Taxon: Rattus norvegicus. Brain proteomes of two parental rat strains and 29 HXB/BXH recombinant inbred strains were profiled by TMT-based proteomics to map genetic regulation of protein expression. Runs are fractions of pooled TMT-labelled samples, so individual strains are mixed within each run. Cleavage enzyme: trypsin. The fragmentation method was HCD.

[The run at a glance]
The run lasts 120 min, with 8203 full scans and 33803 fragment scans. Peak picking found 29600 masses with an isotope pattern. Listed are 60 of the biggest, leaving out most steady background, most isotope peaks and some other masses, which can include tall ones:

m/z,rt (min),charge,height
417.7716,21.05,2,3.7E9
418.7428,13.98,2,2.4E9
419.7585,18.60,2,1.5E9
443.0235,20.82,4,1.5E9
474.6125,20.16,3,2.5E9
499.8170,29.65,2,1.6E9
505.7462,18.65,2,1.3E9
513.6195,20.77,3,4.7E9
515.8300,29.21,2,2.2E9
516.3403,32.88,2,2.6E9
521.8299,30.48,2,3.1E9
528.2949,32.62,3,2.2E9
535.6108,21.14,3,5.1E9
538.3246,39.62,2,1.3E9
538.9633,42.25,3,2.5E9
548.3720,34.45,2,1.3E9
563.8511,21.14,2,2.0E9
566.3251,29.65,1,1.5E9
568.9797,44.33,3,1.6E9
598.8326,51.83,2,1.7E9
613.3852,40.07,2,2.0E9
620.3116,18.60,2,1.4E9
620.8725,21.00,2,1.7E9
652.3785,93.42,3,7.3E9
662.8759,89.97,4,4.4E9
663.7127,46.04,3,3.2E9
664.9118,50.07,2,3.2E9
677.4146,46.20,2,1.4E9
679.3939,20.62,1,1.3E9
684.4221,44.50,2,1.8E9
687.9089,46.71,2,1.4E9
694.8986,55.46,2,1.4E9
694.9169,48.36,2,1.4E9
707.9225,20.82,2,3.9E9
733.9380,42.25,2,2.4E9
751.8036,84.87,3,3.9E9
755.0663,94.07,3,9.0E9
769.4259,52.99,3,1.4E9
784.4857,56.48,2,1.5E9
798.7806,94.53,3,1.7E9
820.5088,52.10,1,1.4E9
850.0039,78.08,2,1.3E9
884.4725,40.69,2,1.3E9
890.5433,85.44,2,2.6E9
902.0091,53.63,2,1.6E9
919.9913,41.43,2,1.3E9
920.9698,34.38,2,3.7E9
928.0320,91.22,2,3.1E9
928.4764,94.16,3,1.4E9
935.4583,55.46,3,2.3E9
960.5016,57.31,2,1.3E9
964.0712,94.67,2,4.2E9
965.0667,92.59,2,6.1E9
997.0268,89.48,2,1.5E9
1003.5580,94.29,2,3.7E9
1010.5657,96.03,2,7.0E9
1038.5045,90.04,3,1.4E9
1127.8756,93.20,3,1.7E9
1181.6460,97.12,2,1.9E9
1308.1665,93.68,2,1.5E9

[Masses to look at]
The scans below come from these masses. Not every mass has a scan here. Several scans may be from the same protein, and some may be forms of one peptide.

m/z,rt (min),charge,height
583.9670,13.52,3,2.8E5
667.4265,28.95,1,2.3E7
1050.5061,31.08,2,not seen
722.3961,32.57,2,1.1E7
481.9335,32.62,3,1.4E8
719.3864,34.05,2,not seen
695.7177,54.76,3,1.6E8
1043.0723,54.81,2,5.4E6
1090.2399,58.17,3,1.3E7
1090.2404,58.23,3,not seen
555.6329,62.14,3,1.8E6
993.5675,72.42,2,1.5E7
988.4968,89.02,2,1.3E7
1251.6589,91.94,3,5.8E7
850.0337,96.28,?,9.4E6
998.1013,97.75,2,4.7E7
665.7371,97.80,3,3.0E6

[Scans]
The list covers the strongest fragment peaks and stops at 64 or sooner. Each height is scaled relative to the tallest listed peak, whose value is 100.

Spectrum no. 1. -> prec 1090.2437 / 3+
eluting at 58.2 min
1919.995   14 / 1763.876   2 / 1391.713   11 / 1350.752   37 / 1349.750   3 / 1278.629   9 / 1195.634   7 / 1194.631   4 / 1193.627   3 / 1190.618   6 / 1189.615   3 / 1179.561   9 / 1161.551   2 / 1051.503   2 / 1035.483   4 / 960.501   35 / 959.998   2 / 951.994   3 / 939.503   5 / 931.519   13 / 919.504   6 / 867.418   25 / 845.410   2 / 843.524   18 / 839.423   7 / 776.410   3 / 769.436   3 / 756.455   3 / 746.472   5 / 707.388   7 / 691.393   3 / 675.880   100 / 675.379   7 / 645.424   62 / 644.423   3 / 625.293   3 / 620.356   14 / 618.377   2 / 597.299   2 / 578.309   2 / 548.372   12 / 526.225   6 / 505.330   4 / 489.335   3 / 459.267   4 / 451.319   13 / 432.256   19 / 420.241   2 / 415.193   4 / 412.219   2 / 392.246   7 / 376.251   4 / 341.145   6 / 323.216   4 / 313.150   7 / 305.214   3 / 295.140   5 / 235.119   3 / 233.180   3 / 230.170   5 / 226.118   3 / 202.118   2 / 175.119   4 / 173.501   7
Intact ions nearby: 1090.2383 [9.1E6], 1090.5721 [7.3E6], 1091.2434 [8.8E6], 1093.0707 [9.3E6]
Peptide: [TMTpro]-SLDSC[Carbamidomethyl]PSQVLPQDGQVTATHPTPPK[TMTpro] (near certain)
Annotation: 451.319 -> y1, 548.372 -> y2, 645.424 -> y3, 323.216 -> y3++, 746.472 -> y4, 843.524 -> y5, 769.436 -> y12++, 939.503 -> y15++, 392.246 -> b1, 505.330 -> b2, 620.356 -> b3, 707.388 -> b4, 867.418 -> b5, 1051.503 -> b7, 1179.561 -> b8, 1278.629 -> b9, 1391.713 -> b10, 1161.551 -> b8-H2O, 839.423 -> a5, 295.140 -> int(PSQ-H2O), 313.150 -> int(PSQ), 341.145 -> int(PQD), 412.219 -> int(PSQV), 526.225 -> int(PQDGQ), 625.293 -> int(PQDGQV), 305.214 -> intact tag

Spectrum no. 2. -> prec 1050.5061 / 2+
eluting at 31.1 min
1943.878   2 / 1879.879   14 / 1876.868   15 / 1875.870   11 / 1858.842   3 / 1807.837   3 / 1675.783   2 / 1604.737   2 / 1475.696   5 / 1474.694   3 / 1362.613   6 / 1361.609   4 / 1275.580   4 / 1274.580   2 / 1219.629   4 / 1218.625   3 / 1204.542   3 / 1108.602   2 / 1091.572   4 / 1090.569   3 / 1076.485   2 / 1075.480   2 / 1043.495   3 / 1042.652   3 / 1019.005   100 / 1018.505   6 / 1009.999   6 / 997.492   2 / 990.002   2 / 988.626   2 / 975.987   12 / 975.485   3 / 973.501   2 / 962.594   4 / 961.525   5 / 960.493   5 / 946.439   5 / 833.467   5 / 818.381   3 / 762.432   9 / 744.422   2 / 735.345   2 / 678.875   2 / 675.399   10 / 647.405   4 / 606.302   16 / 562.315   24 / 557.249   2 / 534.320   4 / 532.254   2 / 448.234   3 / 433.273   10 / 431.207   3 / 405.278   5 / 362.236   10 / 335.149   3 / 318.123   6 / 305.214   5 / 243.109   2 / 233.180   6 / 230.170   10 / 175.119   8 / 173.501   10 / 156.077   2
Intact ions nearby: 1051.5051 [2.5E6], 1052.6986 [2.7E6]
Peptide: [TMTpro]-GAELSAQEQM[Oxidation]EGTLC[Carbamidomethyl]R (near certain)
Annotation: 175.119 -> y1, 335.149 -> y2, 448.234 -> y3, 606.302 -> y5, 735.345 -> y6, 362.236 -> b1, 433.273 -> b2, 562.315 -> b3, 675.399 -> b4, 762.432 -> b5, 833.467 -> b6, 961.525 -> b7, 1090.569 -> b8, 1218.625 -> b9, 318.123 -> y2-NH3, 431.207 -> y3-NH3, 532.254 -> y4-NH3, 818.381 -> y7-CH4SO, 946.439 -> y8-CH4SO, 1075.480 -> y9-CH4SO, 1274.580 -> y11-CH4SO, 1361.609 -> y12-CH4SO, 1474.694 -> y13-CH4SO, 744.422 -> b5-H2O, 405.278 -> a2, 534.320 -> a3, 647.405 -> a4, 1018.505 -> prec-CH4SO++, 305.214 -> intact tag, 1076.485 -> y9-CH4SO iso1, 1091.572 -> b8 iso1, 1362.613 -> y12-CH4SO iso1, 1475.696 -> y13-CH4SO iso1

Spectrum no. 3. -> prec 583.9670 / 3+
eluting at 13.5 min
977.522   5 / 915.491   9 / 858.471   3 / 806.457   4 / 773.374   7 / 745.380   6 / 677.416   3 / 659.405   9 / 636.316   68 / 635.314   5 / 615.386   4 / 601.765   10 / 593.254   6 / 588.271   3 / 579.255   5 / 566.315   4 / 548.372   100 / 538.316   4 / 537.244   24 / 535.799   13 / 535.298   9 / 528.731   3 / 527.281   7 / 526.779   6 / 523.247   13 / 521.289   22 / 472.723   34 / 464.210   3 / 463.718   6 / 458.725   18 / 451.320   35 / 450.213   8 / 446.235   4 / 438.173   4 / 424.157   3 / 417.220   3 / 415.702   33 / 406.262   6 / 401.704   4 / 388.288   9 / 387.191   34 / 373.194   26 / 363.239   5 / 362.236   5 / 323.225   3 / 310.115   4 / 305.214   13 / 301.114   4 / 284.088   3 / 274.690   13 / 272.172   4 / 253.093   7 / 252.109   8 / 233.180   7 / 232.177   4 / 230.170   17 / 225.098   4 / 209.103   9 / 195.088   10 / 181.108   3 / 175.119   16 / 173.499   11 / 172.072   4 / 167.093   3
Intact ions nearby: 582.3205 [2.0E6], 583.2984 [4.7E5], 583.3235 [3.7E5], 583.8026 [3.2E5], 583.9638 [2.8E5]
Peptide: [TMTpro]-TDDHGNEEPK[TMTpro] (near certain)
Annotation: 451.320 -> y1, 548.372 -> y2, 274.690 -> y2++, 677.416 -> y3, 806.457 -> y4, 977.522 -> y6, 406.262 -> b1, 521.289 -> b2, 636.316 -> b3, 773.374 -> b4, 387.191 -> b4++, 415.702 -> b5++, 472.723 -> b6++, 537.244 -> b7++, 601.765 -> b8++, 659.405 -> y3-H2O, 463.718 -> b6-H2O++, 464.210 -> b6-NH3++, 528.731 -> b7-NH3++, 593.254 -> b8-NH3++, 745.380 -> a4, 167.093 -> int(HG-CO), 172.072 -> int(GN), 195.088 -> int(HG), 225.098 -> int(DH-CO), 253.093 -> int(DH), 301.114 -> int(GNE), 310.115 -> int(DHG), 424.157 -> int(DHGN), 438.173 -> int(HGNE), 305.214 -> intact tag

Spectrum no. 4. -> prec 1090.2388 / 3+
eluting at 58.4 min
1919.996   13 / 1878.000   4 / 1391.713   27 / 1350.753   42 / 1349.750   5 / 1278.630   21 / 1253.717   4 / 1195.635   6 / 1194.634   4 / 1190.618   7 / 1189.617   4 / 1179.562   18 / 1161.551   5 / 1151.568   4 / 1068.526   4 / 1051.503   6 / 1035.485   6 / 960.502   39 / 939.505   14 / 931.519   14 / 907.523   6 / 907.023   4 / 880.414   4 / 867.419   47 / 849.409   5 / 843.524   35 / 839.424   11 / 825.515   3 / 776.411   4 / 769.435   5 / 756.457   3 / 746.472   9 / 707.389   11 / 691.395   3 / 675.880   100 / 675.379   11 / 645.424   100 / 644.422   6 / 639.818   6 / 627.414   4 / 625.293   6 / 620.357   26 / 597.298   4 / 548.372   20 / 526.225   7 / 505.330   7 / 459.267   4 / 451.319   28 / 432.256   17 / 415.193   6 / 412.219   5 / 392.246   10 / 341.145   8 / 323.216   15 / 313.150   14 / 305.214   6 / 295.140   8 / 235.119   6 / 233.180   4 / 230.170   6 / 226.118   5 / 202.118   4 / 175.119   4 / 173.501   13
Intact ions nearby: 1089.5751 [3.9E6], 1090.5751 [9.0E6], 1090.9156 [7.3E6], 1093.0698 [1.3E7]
The same precursor as scan 1 and at about the same time. The peaks in common include that scan's y1, y2, y3, y3++, y4, y5, y12++ and y15++.
Peptide: [TMTpro]-SLDSC[Carbamidomethyl]PSQVLPQDGQVTATHPTPPK[TMTpro] (near certain)
Annotation: 451.319 -> y1, 548.372 -> y2, 645.424 -> y3, 323.216 -> y3++, 746.472 -> y4, 843.524 -> y5, 1253.717 -> y9, 769.435 -> y12++, 1878.000 -> y15, 939.505 -> y15++, 392.246 -> b1, 505.330 -> b2, 620.357 -> b3, 707.389 -> b4, 867.419 -> b5, 1051.503 -> b7, 1179.562 -> b8, 1278.630 -> b9, 1391.713 -> b10, 627.414 -> y3-H2O, 825.515 -> y5-H2O, 849.409 -> b5-H2O, 1161.551 -> b8-H2O, 839.424 -> a5, 1151.568 -> a8, 226.118 -> int(PQ), 235.119 -> int(HP), 295.140 -> int(PSQ-H2O), 313.150 -> int(PSQ), 341.145 -> int(PQD), 412.219 -> int(PSQV), 526.225 -> int(PQDGQ), 625.293 -> int(PQDGQV), 305.214 -> intact tag

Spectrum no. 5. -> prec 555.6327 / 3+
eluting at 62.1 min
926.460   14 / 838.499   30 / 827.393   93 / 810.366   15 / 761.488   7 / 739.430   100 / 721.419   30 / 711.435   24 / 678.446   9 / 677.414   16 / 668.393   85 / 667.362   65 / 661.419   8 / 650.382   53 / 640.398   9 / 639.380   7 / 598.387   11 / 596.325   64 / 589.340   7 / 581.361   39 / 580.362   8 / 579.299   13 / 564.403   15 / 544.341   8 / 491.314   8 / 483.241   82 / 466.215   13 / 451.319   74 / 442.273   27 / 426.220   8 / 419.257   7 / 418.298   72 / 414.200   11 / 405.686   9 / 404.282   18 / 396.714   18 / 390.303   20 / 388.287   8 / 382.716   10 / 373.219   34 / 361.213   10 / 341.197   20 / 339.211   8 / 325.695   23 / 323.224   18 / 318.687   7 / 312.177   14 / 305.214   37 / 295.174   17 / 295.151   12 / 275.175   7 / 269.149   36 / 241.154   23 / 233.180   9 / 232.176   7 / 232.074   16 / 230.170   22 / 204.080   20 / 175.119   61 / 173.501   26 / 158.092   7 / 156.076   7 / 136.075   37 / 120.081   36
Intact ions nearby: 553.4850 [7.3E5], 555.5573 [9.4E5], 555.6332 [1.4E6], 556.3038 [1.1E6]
Peptide: [TMTpro]-LYSAVC[Carbamidomethyl]ALGNHR (near certain)
Annotation: 175.119 -> y1, 312.177 -> y2, 426.220 -> y3, 483.241 -> y4, 596.325 -> y5, 667.362 -> y6, 827.393 -> y7, 414.200 -> y7++, 926.460 -> y8, 418.298 -> b1, 581.361 -> b2, 668.393 -> b3, 739.430 -> b4, 838.499 -> b5, 158.092 -> y1-NH3, 295.151 -> y2-NH3, 466.215 -> y4-NH3, 579.299 -> y5-NH3, 810.366 -> y7-NH3, 405.686 -> y7-NH3++, 650.382 -> b3-H2O, 721.419 -> b4-H2O, 390.303 -> a1, 640.398 -> a3, 711.435 -> a4, 204.080 -> int(C[Carbamidomethyl]A-CO), 232.074 -> int(C[Carbamidomethyl]A), 136.075 -> Y immonium, 305.214 -> intact tag

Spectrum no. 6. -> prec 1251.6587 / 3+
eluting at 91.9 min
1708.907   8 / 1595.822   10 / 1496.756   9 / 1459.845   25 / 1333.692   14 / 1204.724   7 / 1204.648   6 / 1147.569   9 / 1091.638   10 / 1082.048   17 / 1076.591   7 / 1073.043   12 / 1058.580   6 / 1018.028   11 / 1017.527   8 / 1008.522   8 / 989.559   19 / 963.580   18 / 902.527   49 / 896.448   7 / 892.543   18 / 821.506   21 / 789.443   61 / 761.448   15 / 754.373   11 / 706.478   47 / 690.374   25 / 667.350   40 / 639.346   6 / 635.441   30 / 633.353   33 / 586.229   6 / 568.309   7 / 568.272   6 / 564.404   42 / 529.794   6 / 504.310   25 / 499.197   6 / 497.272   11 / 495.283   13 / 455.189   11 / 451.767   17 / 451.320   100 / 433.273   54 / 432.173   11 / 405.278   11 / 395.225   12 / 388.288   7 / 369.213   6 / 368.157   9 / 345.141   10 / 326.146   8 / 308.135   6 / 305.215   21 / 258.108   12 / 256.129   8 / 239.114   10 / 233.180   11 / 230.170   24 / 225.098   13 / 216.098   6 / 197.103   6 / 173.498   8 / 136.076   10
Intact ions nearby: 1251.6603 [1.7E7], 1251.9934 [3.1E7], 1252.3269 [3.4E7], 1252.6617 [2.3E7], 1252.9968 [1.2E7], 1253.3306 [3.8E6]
Peptide: [TMTpro]-QAEGVLSSQEYVLSHTEMPGTLQAADAAIK[TMTpro] (near certain)
Annotation: 451.320 -> y1, 564.404 -> y2, 635.441 -> y3, 706.478 -> y4, 821.506 -> y5, 892.543 -> y6, 963.580 -> y7, 1091.638 -> y8, 1204.724 -> y9, 1459.845 -> y12, 433.273 -> b1, 504.310 -> b2, 633.353 -> b3, 690.374 -> b4, 789.443 -> b5, 902.527 -> b6, 989.559 -> b7, 1076.591 -> b8, 1204.648 -> b9, 1333.692 -> b10, 1496.756 -> b11, 1595.822 -> b12, 1708.907 -> b13, 1017.527 -> b16++, 1082.048 -> b17++, 1147.569 -> b18++, 1058.580 -> b8-H2O, 1008.522 -> b16-H2O++, 1073.043 -> b17-H2O++, 405.278 -> a1, 761.448 -> a5, 197.103 -> int(SH-CO), 216.098 -> int(SQ), 225.098 -> int(SH), 239.114 -> int(HT), 256.129 -> int(PGT), 258.108 -> int(QE), 308.135 -> int(SHT-H2O), 326.146 -> int(SHT), 345.141 -> int(SQE), 368.157 -> int(HTE), 369.213 -> int(PGTL), 432.173 -> int(SSQE), 455.189 -> int(SHTE), 497.272 -> int(PGTLQ), 499.197 -> int(HTEM), 568.309 -> int(PGTLQA), 136.076 -> Y immonium, 305.215 -> intact tag, 1018.028 -> b16++ iso1

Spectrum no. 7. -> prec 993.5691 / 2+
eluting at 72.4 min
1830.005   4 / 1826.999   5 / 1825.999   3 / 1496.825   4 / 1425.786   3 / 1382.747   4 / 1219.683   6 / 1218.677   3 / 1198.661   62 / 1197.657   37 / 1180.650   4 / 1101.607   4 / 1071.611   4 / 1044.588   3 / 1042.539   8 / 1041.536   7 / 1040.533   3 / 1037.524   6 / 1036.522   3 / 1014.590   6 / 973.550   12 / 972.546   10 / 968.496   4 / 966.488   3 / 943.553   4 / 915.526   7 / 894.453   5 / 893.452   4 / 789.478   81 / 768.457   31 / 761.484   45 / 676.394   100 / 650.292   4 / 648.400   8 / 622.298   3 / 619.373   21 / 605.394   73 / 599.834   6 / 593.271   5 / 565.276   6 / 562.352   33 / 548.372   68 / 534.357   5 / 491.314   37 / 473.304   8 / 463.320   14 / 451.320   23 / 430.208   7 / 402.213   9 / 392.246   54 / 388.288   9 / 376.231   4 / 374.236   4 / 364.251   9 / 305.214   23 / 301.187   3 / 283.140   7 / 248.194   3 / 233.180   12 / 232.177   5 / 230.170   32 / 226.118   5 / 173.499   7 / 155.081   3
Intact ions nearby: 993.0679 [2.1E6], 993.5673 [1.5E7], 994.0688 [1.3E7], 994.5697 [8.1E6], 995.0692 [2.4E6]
Peptide: [TMTpro]-SVAGGIPGAGFYGPK[TMTpro] (near certain)
Annotation: 451.320 -> y1, 548.372 -> y2, 605.394 -> y3, 768.457 -> y4, 915.526 -> y5, 972.546 -> y6, 1197.657 -> y9, 392.246 -> b1, 491.314 -> b2, 562.352 -> b3, 619.373 -> b4, 676.394 -> b5, 789.478 -> b6, 943.553 -> b8, 1014.590 -> b9, 1071.611 -> b10, 1218.677 -> b11, 473.304 -> b2-H2O, 364.251 -> a1, 463.320 -> a2, 534.357 -> a3, 648.400 -> a5, 761.484 -> a6, 155.081 -> int(PG), 226.118 -> int(PGA), 283.140 -> int(PGAG), 430.208 -> int(PGAGF), 593.271 -> int(PGAGFY), 305.214 -> intact tag, 973.550 -> y6 iso1

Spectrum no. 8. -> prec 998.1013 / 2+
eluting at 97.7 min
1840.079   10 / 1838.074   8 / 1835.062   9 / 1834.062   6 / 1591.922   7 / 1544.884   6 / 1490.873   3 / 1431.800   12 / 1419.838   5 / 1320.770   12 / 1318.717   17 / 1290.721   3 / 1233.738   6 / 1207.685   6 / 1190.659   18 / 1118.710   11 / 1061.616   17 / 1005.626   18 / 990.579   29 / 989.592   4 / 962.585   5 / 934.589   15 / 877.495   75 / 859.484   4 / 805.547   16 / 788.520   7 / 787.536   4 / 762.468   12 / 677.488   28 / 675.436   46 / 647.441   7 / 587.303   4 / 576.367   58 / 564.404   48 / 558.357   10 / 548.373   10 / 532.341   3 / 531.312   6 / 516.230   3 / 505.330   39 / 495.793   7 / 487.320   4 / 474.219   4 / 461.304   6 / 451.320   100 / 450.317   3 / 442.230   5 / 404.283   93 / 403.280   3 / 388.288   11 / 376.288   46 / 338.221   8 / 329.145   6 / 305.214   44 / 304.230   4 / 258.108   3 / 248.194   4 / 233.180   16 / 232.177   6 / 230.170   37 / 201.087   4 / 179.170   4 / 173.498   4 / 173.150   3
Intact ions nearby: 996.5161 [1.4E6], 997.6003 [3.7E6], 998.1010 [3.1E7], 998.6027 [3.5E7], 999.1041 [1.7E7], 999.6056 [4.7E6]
Peptide: [TMTpro]-VTAVSDIAEQLLK[TMTpro] (near certain)
Annotation: 451.320 -> y1, 564.404 -> y2, 677.488 -> y3, 805.547 -> y4, 934.589 -> y5, 1005.626 -> y6, 1118.710 -> y7, 1233.738 -> y8, 1320.770 -> y9, 1419.838 -> y10, 1490.873 -> y11, 1591.922 -> y12, 404.283 -> b1, 505.330 -> b2, 576.367 -> b3, 675.436 -> b4, 762.468 -> b5, 877.495 -> b6, 990.579 -> b7, 1061.616 -> b8, 1190.659 -> b9, 1318.717 -> b10, 1431.800 -> b11, 1544.884 -> b12, 787.536 -> y4-H2O, 788.520 -> y4-NH3, 487.320 -> b2-H2O, 558.357 -> b3-H2O, 859.484 -> b6-H2O, 376.288 -> a1, 548.373 -> a3, 647.441 -> a4, 962.585 -> a7, 1290.721 -> a10, 989.592 -> prec-NH3++, 201.087 -> int(AE), 258.108 -> int(EQ), 329.145 -> int(AEQ), 442.230 -> int(IAEQ), 305.214 -> intact tag

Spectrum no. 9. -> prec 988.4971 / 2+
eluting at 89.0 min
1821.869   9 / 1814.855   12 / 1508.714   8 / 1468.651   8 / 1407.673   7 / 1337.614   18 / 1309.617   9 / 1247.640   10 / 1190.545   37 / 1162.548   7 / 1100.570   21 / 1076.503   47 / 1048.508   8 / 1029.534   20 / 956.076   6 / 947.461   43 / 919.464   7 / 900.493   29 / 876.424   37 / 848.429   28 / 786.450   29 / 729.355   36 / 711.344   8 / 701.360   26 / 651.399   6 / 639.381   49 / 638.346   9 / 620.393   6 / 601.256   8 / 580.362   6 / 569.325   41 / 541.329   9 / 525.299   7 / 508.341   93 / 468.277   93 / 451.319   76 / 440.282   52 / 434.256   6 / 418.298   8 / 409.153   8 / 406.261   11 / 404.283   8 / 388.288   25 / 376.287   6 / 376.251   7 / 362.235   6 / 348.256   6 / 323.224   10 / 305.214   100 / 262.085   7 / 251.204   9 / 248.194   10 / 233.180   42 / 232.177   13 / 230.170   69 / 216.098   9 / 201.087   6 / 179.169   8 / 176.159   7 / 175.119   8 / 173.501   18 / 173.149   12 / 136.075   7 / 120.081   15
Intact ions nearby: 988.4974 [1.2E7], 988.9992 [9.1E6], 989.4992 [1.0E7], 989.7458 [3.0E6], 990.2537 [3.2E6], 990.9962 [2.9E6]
Peptide: [TMTpro]-YTC[Carbamidomethyl]FAENFMGK[TMTpro] (near certain)
Annotation: 451.319 -> y1, 508.341 -> y2, 639.381 -> y3, 786.450 -> y4, 900.493 -> y5, 1029.534 -> y6, 1100.570 -> y7, 1247.640 -> y8, 1407.673 -> y9, 1508.714 -> y10, 468.277 -> b1, 569.325 -> b2, 729.355 -> b3, 876.424 -> b4, 947.461 -> b5, 1076.503 -> b6, 1190.545 -> b7, 1337.614 -> b8, 1468.651 -> b9, 711.344 -> b3-H2O, 440.282 -> a1, 541.329 -> a2, 701.360 -> a3, 848.429 -> a4, 919.464 -> a5, 1048.508 -> a6, 1162.548 -> a7, 1309.617 -> a8, 201.087 -> int(AE), 262.085 -> int(TC[Carbamidomethyl]), 409.153 -> int(TC[Carbamidomethyl]F), 120.081 -> F immonium, 136.075 -> Y immonium, 305.214 -> intact tag

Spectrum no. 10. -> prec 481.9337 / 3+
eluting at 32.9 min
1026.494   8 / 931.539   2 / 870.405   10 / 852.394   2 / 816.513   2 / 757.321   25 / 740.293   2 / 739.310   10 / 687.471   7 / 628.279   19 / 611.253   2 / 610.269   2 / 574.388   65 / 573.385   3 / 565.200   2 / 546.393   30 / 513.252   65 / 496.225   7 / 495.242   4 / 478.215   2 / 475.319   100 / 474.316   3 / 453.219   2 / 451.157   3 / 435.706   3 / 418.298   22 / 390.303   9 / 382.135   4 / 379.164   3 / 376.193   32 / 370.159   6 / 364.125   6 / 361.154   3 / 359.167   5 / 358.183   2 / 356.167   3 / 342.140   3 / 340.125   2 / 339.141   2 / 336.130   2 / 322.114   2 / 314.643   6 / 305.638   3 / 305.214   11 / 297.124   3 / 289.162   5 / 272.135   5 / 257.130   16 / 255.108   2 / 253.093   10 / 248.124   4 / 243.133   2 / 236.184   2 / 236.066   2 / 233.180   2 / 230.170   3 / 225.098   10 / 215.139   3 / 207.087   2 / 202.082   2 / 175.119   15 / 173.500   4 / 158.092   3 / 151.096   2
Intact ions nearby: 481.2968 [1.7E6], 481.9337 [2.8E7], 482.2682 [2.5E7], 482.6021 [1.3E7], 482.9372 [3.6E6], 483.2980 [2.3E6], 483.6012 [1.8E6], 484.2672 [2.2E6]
Peptide: [TMTpro]-LGVIEDHSNR (near certain)
Annotation: 175.119 -> y1, 289.162 -> y2, 376.193 -> y3, 513.252 -> y4, 257.130 -> y4++, 628.279 -> y5, 314.643 -> y5++, 757.321 -> y6, 379.164 -> y6++, 870.405 -> y7, 435.706 -> y7++, 1026.494 -> y9, 418.298 -> b1, 475.319 -> b2, 574.388 -> b3, 687.471 -> b4, 816.513 -> b5, 931.539 -> b6, 158.092 -> y1-NH3, 272.135 -> y2-NH3, 358.183 -> y3-H2O, 359.167 -> y3-NH3, 495.242 -> y4-H2O, 496.225 -> y4-NH3, 248.124 -> y4-H2O++, 610.269 -> y5-H2O, 611.253 -> y5-NH3, 305.638 -> y5-H2O++, 739.310 -> y6-H2O, 740.293 -> y6-NH3, 370.159 -> y6-H2O++, 852.394 -> y7-H2O, 390.303 -> a1, 546.393 -> a3, 202.082 -> int(SN), 207.087 -> int(HS-H2O), 215.139 -> int(IE-CO), 225.098 -> int(HS), 243.133 -> int(IE), 253.093 -> int(DH), 322.114 -> int(DHS-H2O), 339.141 -> int(HSN), 340.125 -> int(DHS), 364.125 -> int(EDH-H2O), 382.135 -> int(EDH), 305.214 -> intact tag

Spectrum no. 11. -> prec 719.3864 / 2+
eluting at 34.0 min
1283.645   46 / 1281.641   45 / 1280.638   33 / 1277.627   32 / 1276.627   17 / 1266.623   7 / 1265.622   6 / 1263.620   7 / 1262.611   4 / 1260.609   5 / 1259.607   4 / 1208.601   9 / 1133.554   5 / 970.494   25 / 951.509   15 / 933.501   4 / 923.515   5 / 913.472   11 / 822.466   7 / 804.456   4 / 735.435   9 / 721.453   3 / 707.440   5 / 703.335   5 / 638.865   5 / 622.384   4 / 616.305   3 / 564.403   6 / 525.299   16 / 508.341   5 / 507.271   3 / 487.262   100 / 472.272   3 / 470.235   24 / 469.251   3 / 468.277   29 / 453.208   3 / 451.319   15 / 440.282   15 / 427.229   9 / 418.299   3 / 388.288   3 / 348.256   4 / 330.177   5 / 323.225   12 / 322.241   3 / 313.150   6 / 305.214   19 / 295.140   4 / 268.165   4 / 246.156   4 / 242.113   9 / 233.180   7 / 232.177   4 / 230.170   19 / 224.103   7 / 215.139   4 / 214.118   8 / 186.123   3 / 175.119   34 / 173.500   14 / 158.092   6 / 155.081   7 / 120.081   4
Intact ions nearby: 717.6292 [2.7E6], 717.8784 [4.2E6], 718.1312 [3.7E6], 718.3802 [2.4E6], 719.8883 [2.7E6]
Peptide: [TMTpro]-YGPLSEPGSAR (near certain)
Annotation: 175.119 -> y1, 246.156 -> y2, 487.262 -> y5, 616.305 -> y6, 703.335 -> y7, 913.472 -> y9, 970.494 -> y10, 468.277 -> b1, 525.299 -> b2, 735.435 -> b4, 822.466 -> b5, 951.509 -> b6, 158.092 -> y1-NH3, 469.251 -> y5-H2O, 470.235 -> y5-NH3, 804.456 -> b5-H2O, 933.501 -> b6-H2O, 440.282 -> a1, 707.440 -> a4, 923.515 -> a6, 155.081 -> int(GP), 224.103 -> int(PGS-H2O), 242.113 -> int(PGS), 268.165 -> int(GPL), 313.150 -> int(PGSA), 305.214 -> intact tag

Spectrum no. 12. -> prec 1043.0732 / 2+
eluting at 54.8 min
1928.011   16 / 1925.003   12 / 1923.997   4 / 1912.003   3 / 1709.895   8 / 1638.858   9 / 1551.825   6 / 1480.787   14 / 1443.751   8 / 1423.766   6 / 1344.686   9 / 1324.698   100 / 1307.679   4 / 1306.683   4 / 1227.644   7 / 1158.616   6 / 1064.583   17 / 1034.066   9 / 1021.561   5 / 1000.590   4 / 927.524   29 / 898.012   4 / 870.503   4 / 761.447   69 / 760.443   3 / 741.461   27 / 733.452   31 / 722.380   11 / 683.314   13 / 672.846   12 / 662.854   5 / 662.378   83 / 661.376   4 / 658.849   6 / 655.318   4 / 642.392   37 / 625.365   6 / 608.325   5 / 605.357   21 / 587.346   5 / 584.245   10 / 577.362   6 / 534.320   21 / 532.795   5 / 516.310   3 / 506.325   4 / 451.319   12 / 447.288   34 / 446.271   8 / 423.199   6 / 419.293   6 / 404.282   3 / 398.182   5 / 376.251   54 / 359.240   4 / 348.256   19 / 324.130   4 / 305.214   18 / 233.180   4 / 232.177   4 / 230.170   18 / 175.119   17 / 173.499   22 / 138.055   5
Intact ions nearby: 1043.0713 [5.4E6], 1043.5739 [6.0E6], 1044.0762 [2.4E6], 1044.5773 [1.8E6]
Peptide: [TMTpro]-AASAGVPYHGEVPVSLAR (near certain)
Annotation: 175.119 -> y1, 359.240 -> y3, 446.271 -> y4, 642.392 -> y6, 741.461 -> y7, 870.503 -> y8, 927.524 -> y9, 1064.583 -> y10, 532.795 -> y10++, 1227.644 -> y11, 1324.698 -> y12, 662.854 -> y12++, 1423.766 -> y13, 1480.787 -> y14, 1551.825 -> y15, 1638.858 -> y16, 1709.895 -> y17, 376.251 -> b1, 447.288 -> b2, 534.320 -> b3, 605.357 -> b4, 662.378 -> b5, 761.447 -> b6, 1021.561 -> b8, 1158.616 -> b9, 608.325 -> b10++, 1344.686 -> b11, 672.846 -> b11++, 1443.751 -> b12, 722.380 -> b12++, 625.365 -> y6-NH3, 1306.683 -> y12-H2O, 1307.679 -> y12-NH3, 516.310 -> b3-H2O, 587.346 -> b4-H2O, 348.256 -> a1, 419.293 -> a2, 506.325 -> a3, 577.362 -> a4, 733.452 -> a6, 1034.066 -> prec-H2O++, 324.130 -> int(HGE), 398.182 -> int(PYH), 423.199 -> int(HGEV), 584.245 -> int(PYHGE), 683.314 -> int(PYHGEV), 305.214 -> intact tag

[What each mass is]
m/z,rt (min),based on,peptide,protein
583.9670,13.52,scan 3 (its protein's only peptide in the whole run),[TMTpro]-TDDHGNEEPK[TMTpro],Zfp281 (rests on one peptide)
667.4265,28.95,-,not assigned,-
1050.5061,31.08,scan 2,[TMTpro]-GAELSAQEQM[Oxidation]EGTLC[Carbamidomethyl]R,Sptbn2
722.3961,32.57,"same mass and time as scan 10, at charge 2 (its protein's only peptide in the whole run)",[TMTpro]-LGVIEDHSNR,Hsp90b1 (rests on one peptide)
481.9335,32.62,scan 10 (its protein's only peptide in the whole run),[TMTpro]-LGVIEDHSNR,Hsp90b1 (rests on one peptide)
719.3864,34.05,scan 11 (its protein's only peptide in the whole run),[TMTpro]-YGPLSEPGSAR,Wdr13 (rests on one peptide)
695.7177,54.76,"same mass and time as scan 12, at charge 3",[TMTpro]-AASAGVPYHGEVPVSLAR,Sptbn2
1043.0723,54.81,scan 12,[TMTpro]-AASAGVPYHGEVPVSLAR,Sptbn2
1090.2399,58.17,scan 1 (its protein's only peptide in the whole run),[TMTpro]-SLDSC[Carbamidomethyl]PSQVLPQDGQVTATHPTPPK[TMTpro],Btbd8 (rests on one peptide)
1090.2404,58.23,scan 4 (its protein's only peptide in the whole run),[TMTpro]-SLDSC[Carbamidomethyl]PSQVLPQDGQVTATHPTPPK[TMTpro],Btbd8 (rests on one peptide)
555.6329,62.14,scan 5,[TMTpro]-LYSAVC[Carbamidomethyl]ALGNHR,Ryr2
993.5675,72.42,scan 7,[TMTpro]-SVAGGIPGAGFYGPK[TMTpro],Ryr2
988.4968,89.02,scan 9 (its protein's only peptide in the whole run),[TMTpro]-YTC[Carbamidomethyl]FAENFMGK[TMTpro],Cntn2 (rests on one peptide)
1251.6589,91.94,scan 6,[TMTpro]-QAEGVLSSQEYVLSHTEMPGTLQAADAAIK[TMTpro],a variant or close relative of Sptbn2
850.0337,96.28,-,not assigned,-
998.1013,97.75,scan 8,[TMTpro]-VTAVSDIAEQLLK[TMTpro],Sptbn2
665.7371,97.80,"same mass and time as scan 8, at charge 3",[TMTpro]-VTAVSDIAEQLLK[TMTpro],Sptbn2

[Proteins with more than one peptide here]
- Scans 2, 6, 8 and 12: 4 peptides of Spectrin beta chain, non-erythrocytic 2 (Sptbn2, Q9QWN8) or of its close relatives.
- Scans 5 and 7: 2 peptides of Ryanodine receptor 2 (Ryr2, B0LPN4). These scans cover residues 1310-1324 and 1654-1665 of its 4955 residues.